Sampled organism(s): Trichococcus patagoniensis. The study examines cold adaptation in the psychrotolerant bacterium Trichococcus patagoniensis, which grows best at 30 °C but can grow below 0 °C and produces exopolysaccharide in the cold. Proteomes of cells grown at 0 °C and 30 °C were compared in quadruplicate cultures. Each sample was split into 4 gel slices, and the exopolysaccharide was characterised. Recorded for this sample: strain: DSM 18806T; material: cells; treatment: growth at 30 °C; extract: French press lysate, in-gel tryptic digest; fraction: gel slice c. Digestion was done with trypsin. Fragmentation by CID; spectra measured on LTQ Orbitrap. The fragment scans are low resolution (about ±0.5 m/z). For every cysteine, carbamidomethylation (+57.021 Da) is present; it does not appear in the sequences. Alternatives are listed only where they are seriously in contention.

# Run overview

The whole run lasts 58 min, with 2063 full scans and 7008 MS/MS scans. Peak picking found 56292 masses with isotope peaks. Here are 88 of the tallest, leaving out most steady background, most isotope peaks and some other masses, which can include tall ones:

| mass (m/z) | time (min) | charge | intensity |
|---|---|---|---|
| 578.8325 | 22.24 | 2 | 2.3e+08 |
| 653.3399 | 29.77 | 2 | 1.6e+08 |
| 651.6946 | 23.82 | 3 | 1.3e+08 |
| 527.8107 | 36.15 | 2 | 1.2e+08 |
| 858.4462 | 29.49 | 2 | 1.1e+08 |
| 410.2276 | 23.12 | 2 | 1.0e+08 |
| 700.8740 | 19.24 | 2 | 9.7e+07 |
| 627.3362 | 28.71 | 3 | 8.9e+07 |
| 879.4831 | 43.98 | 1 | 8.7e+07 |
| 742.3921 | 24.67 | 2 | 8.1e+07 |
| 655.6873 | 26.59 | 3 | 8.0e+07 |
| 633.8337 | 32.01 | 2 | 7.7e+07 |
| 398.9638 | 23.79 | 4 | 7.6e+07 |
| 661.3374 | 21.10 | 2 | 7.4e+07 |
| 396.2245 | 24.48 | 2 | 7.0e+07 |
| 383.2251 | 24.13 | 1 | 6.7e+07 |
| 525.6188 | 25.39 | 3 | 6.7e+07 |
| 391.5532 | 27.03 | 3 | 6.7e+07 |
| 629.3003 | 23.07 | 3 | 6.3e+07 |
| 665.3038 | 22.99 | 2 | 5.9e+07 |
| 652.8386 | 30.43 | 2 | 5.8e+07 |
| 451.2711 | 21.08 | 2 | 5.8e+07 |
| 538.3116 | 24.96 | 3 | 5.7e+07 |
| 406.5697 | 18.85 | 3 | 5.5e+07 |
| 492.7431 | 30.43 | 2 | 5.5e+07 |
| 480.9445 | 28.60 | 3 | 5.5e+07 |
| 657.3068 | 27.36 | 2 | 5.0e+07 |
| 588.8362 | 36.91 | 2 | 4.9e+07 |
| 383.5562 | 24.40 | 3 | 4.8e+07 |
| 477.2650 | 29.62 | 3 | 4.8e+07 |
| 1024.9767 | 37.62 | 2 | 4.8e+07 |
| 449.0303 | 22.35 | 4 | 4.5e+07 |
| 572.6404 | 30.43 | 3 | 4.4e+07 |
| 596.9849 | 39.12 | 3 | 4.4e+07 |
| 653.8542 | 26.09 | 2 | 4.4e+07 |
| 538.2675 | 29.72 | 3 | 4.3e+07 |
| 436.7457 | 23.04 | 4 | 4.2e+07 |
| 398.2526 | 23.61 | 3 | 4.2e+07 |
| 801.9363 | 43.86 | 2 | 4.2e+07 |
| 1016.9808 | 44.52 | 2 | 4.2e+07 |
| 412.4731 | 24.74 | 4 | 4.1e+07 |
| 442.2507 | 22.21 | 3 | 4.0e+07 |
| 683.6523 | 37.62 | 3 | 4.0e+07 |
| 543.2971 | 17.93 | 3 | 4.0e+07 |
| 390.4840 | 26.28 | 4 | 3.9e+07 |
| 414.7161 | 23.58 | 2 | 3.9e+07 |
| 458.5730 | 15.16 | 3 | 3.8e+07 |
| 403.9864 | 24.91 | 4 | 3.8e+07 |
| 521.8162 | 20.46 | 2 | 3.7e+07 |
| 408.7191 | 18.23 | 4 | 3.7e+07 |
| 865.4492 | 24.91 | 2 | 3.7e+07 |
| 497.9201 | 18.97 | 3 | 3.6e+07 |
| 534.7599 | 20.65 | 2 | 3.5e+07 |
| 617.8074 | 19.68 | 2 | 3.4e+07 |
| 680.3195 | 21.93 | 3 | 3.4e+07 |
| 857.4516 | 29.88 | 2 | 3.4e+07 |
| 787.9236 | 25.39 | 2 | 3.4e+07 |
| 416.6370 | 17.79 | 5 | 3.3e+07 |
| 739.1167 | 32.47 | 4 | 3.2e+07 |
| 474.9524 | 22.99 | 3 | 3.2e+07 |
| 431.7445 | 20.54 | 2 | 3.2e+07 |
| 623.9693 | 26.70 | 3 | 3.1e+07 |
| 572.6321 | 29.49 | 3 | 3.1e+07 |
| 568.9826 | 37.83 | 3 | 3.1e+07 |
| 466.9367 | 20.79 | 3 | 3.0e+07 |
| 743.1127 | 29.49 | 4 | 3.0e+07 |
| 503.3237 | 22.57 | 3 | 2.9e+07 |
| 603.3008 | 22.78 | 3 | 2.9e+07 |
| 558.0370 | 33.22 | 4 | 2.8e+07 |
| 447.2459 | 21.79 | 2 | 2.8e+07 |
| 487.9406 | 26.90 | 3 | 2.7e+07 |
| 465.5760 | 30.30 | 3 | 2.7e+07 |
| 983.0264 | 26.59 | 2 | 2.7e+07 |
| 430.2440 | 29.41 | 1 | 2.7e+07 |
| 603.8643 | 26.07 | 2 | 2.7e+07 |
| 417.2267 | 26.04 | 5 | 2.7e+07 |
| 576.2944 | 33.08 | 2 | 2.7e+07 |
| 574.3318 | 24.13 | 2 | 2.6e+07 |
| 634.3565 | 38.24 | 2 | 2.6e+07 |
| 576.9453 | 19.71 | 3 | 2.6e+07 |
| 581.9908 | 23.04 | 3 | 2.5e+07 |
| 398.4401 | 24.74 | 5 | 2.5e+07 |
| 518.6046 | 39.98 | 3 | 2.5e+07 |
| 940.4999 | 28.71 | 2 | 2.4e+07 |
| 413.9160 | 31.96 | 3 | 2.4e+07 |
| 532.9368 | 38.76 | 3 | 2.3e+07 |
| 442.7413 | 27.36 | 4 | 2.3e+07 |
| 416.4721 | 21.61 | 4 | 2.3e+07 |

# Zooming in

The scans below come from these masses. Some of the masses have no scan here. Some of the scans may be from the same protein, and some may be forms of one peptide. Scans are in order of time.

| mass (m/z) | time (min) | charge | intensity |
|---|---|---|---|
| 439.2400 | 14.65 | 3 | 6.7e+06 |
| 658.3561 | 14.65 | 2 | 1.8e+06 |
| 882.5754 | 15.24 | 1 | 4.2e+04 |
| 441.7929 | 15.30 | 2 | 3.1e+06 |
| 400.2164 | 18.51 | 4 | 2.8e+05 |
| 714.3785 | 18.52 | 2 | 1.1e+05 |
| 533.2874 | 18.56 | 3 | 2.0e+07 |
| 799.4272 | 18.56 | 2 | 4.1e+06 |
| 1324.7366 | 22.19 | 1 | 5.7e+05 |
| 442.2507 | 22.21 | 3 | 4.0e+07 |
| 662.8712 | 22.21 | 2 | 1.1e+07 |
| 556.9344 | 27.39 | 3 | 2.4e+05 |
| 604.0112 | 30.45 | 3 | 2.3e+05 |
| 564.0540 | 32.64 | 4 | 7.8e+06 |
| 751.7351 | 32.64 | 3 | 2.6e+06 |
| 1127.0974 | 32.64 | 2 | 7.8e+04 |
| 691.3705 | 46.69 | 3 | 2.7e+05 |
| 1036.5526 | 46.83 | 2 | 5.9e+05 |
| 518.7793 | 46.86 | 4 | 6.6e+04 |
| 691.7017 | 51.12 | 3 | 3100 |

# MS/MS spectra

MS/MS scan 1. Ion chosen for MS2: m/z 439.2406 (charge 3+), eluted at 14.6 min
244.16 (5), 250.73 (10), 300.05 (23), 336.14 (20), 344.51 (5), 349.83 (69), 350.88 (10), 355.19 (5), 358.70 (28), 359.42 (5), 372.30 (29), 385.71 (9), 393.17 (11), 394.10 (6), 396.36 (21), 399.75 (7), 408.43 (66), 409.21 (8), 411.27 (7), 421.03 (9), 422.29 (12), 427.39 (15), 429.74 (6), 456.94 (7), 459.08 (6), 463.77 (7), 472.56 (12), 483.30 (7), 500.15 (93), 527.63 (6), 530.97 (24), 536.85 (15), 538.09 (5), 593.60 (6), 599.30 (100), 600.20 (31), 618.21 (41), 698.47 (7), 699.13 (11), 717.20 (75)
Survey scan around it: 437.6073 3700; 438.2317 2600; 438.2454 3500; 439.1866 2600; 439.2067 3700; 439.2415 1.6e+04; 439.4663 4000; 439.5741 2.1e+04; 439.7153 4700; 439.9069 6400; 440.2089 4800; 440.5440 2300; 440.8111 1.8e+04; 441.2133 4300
Likeliest peptide: KMEAASVVQQPK (99%)
Source protein: PTS system mannose-specific EIIAB component (C8U37_10881, A0A2T5IL11)
Peak identities: 244.16 y2; 250.73 y4^2; 300.05 y5^2; 349.83 y6^2; 355.19 y3-NH3; 372.30 y3; 393.17 y7^2; 408.43 b8^2; 472.56 b9^2; 500.15 y4; 530.97 b5; 536.85 b10^2; 599.30 y5; 600.20 y5+i; 618.21 b6; 698.47 y6; 717.20 b7

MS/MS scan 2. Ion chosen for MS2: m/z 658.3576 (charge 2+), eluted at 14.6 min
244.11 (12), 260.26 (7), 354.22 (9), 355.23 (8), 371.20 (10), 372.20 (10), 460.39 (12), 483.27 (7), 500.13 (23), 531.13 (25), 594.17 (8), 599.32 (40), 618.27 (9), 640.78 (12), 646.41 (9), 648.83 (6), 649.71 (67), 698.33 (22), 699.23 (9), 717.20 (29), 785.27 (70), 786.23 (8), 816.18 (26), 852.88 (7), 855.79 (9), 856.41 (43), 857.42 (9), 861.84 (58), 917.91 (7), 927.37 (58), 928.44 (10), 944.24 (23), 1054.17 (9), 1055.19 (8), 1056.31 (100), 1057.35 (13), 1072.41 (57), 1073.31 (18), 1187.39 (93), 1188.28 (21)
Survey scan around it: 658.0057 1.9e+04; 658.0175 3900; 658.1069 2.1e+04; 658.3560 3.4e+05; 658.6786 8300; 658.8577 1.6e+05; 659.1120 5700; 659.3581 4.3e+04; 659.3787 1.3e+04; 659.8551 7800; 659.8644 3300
Same neutral mass as scan 1, at another charge and at about the same time. Shared peaks include that scan's b5, b6, b7, y2, y4, y5 and y6.
Likeliest peptide: KMEAASVVQQPK (99%)
Source protein: PTS system mannose-specific EIIAB component (C8U37_10881, A0A2T5IL11)
Peak identities: 244.11 y2; 260.26 b2; 354.22 y3-H2O; 371.20 b3-H2O; 483.27 y4-NH3; 500.13 y4; 531.13 b5; 594.17 y11^2; 599.32 y5; 618.27 b6; 698.33 y6; 717.20 b7; 785.27 y7; 786.23 y7+i; 816.18 b8; 856.41 y8; 857.42 y8+i; 927.37 y9; 928.44 y9+i; 944.24 b9; 1056.31 y10; 1057.35 y10+i; 1072.41 b10; 1073.31 b10+i; 1187.39 y11; 1188.28 y11+i

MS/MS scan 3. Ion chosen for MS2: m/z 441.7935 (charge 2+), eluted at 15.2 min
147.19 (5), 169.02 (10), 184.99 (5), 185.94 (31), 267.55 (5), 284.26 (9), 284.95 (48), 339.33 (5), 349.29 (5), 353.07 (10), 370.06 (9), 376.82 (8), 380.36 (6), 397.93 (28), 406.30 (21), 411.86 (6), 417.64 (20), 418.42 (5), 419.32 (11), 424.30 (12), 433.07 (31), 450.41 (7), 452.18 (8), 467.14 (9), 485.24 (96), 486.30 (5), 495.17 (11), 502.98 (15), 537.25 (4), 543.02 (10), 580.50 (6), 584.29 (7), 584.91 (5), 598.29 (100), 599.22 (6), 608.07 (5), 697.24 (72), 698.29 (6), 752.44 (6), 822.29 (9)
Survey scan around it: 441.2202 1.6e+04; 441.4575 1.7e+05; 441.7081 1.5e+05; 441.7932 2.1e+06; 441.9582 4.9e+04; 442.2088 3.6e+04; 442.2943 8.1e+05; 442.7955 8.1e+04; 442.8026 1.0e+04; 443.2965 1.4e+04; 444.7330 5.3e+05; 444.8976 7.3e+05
Likeliest peptide: ANVIPIKK (99%)
Source protein: PTS system mannose-specific EIIAB component (C8U37_10881, A0A2T5IL11)
Peak identities: 169.02 b2-NH3; 185.94 b2; 284.95 b3; 349.29 y6^2; 370.06 y3-H2O or a4; 406.30 y7^2; 433.07 precursor-H2O^2; 467.14 a5 or y4-H2O; 485.24 y4; 486.30 y4+i; 495.17 b5; 598.29 y5; 599.22 y5+i; 697.24 y6; 698.29 y6+i

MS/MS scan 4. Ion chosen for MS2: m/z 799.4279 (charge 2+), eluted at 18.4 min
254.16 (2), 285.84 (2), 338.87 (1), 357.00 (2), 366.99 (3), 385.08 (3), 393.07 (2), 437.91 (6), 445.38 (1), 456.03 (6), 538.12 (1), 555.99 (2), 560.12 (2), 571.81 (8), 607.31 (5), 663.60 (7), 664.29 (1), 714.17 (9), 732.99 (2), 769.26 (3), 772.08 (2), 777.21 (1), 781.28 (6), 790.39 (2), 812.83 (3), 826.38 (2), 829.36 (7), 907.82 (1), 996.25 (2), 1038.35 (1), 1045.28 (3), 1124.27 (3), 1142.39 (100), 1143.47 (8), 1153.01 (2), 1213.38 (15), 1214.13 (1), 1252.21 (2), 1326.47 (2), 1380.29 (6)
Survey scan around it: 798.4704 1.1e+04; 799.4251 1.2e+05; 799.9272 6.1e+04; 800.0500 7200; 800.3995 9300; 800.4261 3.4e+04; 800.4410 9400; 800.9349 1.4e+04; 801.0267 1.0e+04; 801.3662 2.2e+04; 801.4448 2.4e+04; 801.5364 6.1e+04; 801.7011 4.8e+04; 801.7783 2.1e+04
Likeliest peptide: AVTLAPSEGPDDVKAK (99%)
Source protein: PTS system mannose-specific EIIAB component (C8U37_10881, A0A2T5IL11)
Peak identities: 254.16 b3-H2O; 357.00 a4; 366.99 b4-H2O; 385.08 b4; 437.91 b5-H2O; 456.03 b5; 560.12 y5; 571.81 y11^2; 607.31 y12^2; 663.60 y13^2; 714.17 y14^2; 769.26 b8; 826.38 b9; 829.36 y8; 1038.35 b11; 1045.28 y10; 1124.27 y11-H2O; 1142.39 y11; 1143.47 y11+i; 1213.38 y12; 1326.47 y13; 1380.29 b14

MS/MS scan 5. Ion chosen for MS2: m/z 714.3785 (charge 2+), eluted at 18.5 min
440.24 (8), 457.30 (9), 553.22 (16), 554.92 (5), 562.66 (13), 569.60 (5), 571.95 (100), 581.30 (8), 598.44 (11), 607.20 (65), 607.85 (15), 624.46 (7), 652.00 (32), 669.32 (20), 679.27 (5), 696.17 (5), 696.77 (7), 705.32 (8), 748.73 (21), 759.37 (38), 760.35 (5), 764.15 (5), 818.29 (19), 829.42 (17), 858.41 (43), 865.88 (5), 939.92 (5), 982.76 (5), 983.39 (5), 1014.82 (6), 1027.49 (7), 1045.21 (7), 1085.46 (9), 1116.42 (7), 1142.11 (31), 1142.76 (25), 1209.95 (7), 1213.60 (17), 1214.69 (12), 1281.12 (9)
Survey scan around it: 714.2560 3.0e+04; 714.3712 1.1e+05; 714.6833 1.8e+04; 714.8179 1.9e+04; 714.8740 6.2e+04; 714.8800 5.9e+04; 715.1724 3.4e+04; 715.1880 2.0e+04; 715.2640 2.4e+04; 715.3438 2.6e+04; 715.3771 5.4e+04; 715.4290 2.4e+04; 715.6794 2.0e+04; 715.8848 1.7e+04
Compared with scan 4, this peptide measures about 170.10 Da lighter. Recurring here: that scan's y8, y11, y11^2, y12 and y12^2.
Likeliest peptide: TLAPSEGPDDVKAK (85%)
Source protein: PTS system mannose-specific EIIAB component (C8U37_10881, A0A2T5IL11)
Peak identities: 571.95 y11^2; 581.30 b6-H2O; 598.44 y12-H2O^2; 607.20 y12^2; 705.32 precursor-H2O^2; 829.42 y8; 983.39 b10; 1027.49 y10-H2O; 1142.76 y11; 1213.60 y12; 1214.69 y12+i

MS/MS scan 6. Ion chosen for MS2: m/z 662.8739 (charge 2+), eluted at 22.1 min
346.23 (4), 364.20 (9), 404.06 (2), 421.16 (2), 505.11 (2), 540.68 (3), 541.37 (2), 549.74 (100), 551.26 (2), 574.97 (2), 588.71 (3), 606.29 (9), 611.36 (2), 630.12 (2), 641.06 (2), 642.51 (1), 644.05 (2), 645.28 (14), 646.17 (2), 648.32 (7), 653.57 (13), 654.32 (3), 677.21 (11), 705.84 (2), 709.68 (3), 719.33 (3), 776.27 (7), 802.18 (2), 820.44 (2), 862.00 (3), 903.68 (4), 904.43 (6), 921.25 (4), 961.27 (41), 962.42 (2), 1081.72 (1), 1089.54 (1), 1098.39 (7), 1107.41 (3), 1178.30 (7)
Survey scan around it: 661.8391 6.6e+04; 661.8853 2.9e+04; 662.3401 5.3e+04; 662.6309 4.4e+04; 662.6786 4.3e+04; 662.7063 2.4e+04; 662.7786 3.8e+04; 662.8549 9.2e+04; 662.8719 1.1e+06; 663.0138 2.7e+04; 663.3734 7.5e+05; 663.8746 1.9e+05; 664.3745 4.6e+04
Likeliest peptide: LLHGQVATTWAK (99%)
Source protein: PTS system mannose-specific EIIAB component (C8U37_10881, A0A2T5IL11)
Peak identities: 346.23 b3-H2O; 364.20 b3; 421.16 b4; 505.11 y4; 549.74 y10^2; 606.29 y5; 648.32 b6; 653.57 precursor-H2O^2; 677.21 y6; 719.33 b7; 776.27 y7; 820.44 b8; 921.25 b9; 961.27 y9; 962.42 y9+i; 1098.39 y10; 1107.41 b10

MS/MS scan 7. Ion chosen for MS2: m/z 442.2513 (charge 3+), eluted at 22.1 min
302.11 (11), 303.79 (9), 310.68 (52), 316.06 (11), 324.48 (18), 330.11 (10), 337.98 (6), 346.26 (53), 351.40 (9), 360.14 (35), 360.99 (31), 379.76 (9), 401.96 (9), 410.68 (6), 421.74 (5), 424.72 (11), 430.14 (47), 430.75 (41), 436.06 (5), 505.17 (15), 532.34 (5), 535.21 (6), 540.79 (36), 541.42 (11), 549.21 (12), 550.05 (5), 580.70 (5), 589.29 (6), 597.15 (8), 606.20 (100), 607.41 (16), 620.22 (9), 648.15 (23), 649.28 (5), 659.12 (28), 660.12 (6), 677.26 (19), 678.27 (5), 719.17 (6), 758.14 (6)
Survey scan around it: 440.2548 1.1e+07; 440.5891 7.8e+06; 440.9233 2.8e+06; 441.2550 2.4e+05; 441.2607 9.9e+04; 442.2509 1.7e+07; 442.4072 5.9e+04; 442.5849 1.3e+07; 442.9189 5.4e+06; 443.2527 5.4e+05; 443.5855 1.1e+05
The same neutral mass as scan 6, at another charge and at about the same time. The peaks in common include that scan's b6, y4, y5 and y6.
Likeliest peptide: LLHGQVATTWAK (99%)
Source protein: PTS system mannose-specific EIIAB component (C8U37_10881, A0A2T5IL11)
Peak identities: 303.79 y5^2; 316.06 b6-NH3^2 or b6-H2O^2; 324.48 b6^2; 330.11 y6-H2O^2; 360.14 b7^2; 379.76 y7-H2O^2; 410.68 b8^2; 505.17 y4; 549.21 b5; 550.05 b5+i; 580.70 b11-H2O^2; 589.29 y5-NH3; 606.20 y5; 648.15 b6; 649.28 b6+i; 677.26 y6; 678.27 y6+i

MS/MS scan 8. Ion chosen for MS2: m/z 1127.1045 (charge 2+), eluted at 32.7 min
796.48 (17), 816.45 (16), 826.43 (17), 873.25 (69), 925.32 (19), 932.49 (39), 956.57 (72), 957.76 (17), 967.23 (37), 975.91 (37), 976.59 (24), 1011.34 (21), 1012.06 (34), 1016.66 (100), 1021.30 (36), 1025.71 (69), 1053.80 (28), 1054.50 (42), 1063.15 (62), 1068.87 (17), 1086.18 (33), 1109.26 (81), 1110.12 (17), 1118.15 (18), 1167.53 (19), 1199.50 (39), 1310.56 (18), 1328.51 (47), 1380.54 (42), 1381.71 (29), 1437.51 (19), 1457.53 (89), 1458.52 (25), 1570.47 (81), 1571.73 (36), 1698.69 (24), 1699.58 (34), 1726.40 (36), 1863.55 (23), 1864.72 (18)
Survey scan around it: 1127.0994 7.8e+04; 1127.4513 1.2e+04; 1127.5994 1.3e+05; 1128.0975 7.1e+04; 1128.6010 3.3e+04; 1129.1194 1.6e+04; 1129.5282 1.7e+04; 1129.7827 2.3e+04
Likeliest peptide: VIEGGVKIEELNVGSMAHSVGK (99%)
Source protein: PTS system mannose-specific EIIAB component (C8U37_10881, A0A2T5IL11)
Peak identities: 796.48 b8; 873.25 y9; 925.32 b9; 932.49 b18^2; 956.57 y19^2; 975.91 b19^2; 1021.30 y20^2; 1053.80 b21^2; 1054.50 b10; 1086.18 y11; 1118.15 precursor-H2O^2; 1167.53 b11; 1199.50 y12; 1310.56 y13-H2O; 1328.51 y13; 1380.54 b13; 1381.71 b13+i; 1437.51 b14; 1457.53 y14; 1458.52 y14+i; 1570.47 y15; 1698.69 y16

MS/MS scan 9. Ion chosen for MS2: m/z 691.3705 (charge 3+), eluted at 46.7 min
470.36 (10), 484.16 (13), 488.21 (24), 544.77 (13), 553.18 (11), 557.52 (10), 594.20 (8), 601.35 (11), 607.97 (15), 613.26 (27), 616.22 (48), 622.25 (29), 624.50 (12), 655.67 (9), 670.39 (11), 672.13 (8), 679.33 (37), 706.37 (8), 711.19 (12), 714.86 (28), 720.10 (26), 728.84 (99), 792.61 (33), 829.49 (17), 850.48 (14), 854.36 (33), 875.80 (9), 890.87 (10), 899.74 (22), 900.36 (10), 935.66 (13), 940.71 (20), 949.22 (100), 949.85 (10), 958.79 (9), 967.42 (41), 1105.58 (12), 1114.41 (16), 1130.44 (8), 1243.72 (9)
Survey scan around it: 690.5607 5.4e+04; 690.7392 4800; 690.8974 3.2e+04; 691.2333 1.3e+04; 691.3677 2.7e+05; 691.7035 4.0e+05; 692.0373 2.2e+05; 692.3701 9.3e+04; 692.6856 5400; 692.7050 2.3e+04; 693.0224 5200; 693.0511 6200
Likeliest peptide: FGNTHALLLFENVQDVVR (99%)
Source protein: PTS system mannose-specific EIIAB component (C8U37_10881, A0A2T5IL11)
Peak identities: 484.16 b9^2; 488.21 y4; 553.18 y9^2; 613.26 b11-H2O^2; 616.22 y5; 622.25 b11^2; 670.39 b12-H2O^2; 679.33 b12^2; 728.84 b13^2; 792.61 b14^2; 829.49 y7; 850.48 b15^2; 854.36 b8; 890.87 b16-H2O^2; 899.74 b16^2; 949.22 b17^2; 967.42 b9; 1105.58 y9; 1114.41 b10; 1243.72 b11

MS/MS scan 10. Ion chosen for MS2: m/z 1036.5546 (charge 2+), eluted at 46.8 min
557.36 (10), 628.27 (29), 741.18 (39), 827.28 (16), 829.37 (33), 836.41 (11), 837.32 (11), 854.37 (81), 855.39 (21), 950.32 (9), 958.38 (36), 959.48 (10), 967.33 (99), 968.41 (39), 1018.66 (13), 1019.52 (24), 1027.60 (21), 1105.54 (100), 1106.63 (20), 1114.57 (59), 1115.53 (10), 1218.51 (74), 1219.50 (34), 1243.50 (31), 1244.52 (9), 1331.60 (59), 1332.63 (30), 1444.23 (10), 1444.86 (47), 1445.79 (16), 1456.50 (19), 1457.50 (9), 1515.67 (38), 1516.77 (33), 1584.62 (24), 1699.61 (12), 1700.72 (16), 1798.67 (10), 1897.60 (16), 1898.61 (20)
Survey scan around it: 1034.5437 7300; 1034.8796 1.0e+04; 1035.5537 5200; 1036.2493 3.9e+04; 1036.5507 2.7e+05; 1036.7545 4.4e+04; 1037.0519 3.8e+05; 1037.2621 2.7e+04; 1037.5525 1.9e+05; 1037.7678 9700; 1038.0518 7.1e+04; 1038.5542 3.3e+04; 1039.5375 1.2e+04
The same neutral mass as scan 9, in a different charge state and at about the same time. Shared peaks include scan 9's b8, b9, b10, b11, y7 and y9.
Likeliest peptide: FGNTHALLLFENVQDVVR (99%)
Source protein: PTS system mannose-specific EIIAB component (C8U37_10881, A0A2T5IL11)
Peak identities: 557.36 b5; 628.27 b6; 741.18 b7; 827.28 y14^2; 829.37 y7; 836.41 b8-H2O; 837.32 b8-NH3; 854.37 b8; 855.39 b8+i; 950.32 b9-NH3; 958.38 y8; 959.48 y8+i; 967.33 b9; 968.41 b9+i; 1027.60 precursor-H2O^2; 1105.54 y9; 1106.63 y9+i; 1114.57 b10; 1115.53 b10+i; 1218.51 y10; 1219.50 y10+i; 1243.50 b11; 1244.52 b11+i; 1331.60 y11; 1332.63 y11+i; 1444.86 y12; 1445.79 y12+i; 1456.50 b13; 1457.50 b13+i; 1515.67 y13; 1516.77 y13+i; 1584.62 b14; 1699.61 b15; 1798.67 b16

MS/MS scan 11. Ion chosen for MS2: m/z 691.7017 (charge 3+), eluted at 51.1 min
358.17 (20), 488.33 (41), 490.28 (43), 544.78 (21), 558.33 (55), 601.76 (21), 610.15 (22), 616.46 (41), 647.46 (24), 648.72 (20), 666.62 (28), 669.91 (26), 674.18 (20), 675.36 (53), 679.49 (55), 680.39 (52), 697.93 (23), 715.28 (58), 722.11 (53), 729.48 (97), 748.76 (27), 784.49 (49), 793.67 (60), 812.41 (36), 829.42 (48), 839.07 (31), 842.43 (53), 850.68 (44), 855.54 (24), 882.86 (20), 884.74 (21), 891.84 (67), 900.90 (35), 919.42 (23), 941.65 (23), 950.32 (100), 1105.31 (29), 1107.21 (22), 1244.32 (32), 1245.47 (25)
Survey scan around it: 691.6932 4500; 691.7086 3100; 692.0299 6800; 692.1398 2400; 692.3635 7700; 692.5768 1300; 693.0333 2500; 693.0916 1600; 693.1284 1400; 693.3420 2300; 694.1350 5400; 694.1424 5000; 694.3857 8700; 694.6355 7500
Against scan 9, the neutral mass is about 0.99 Da heavier. The peaks in common include scan 9's b15^2, y4, y5, y7 and y9.
Likeliest peptide: FGN[Deamidated]THALLLFENVQDVVR (80%)
Source protein: PTS system mannose-specific EIIAB component (C8U37_10881, A0A2T5IL11), if the peptide is right
Peak identities: 358.17 y6^2; 488.33 y4; 544.78 y9-NH3^2 or y9-H2O^2; 558.33 b10^2 or b5; 610.15 y10^2; 616.46 y5; 666.62 y11^2; 715.28 y6; 729.48 b13^2; 784.49 b14-H2O^2; 793.67 b14^2; 829.42 y7; 850.68 b15^2; 855.54 b8; 900.90 b16^2; 950.32 b17^2; 1105.31 y9

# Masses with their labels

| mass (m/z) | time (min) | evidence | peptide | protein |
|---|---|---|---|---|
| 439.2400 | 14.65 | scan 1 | KMEAASVVQQPK | PTS system mannose-specific EIIAB component (A0A2T5IL11) |
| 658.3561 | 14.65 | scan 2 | KMEAASVVQQPK | PTS system mannose-specific EIIAB component (A0A2T5IL11) |
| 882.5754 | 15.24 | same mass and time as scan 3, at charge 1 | ANVIPIKK | PTS system mannose-specific EIIAB component (A0A2T5IL11) |
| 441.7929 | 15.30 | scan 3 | ANVIPIKK | PTS system mannose-specific EIIAB component (A0A2T5IL11) |
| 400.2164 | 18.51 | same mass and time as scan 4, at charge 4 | AVTLAPSEGPDDVKAK | PTS system mannose-specific EIIAB component (A0A2T5IL11) |
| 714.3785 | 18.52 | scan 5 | TLAPSEGPDDVKAK | PTS system mannose-specific EIIAB component (A0A2T5IL11) |
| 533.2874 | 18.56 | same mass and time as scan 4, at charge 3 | AVTLAPSEGPDDVKAK | PTS system mannose-specific EIIAB component (A0A2T5IL11) |
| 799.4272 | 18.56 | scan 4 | AVTLAPSEGPDDVKAK | PTS system mannose-specific EIIAB component (A0A2T5IL11) |
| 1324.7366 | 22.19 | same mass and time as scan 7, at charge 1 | LLHGQVATTWAK | PTS system mannose-specific EIIAB component (A0A2T5IL11) |
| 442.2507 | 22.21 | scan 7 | LLHGQVATTWAK | PTS system mannose-specific EIIAB component (A0A2T5IL11) |
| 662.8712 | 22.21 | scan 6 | LLHGQVATTWAK | PTS system mannose-specific EIIAB component (A0A2T5IL11) |
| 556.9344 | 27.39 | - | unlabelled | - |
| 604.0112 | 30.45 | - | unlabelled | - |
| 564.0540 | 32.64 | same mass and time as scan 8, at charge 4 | VIEGGVKIEELNVGSMAHSVGK | PTS system mannose-specific EIIAB component (A0A2T5IL11) |
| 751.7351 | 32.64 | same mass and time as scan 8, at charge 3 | VIEGGVKIEELNVGSMAHSVGK | PTS system mannose-specific EIIAB component (A0A2T5IL11) |
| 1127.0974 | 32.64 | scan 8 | VIEGGVKIEELNVGSMAHSVGK | PTS system mannose-specific EIIAB component (A0A2T5IL11) |
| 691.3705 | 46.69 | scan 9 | FGNTHALLLFENVQDVVR | PTS system mannose-specific EIIAB component (A0A2T5IL11) |
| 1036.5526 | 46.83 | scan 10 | FGNTHALLLFENVQDVVR | PTS system mannose-specific EIIAB component (A0A2T5IL11) |
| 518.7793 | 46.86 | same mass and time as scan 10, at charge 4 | FGNTHALLLFENVQDVVR | PTS system mannose-specific EIIAB component (A0A2T5IL11) |
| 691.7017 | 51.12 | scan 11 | FGN[Deamidated]THALLLFENVQDVVR (uncertain) | PTS system mannose-specific EIIAB component (A0A2T5IL11), if the peptide is right |

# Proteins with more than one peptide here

- Scans 1, 2, 3, 4, 5, 6, 7, 8, 9 and 10: 7 peptides of PTS system mannose-specific EIIAB component (C8U37_10881, A0A2T5IL11). These scans cover residues 32-47, 137-148, 173-184, 218-225 and 235-274 of its 328 residues. Scan 11 may belong here too.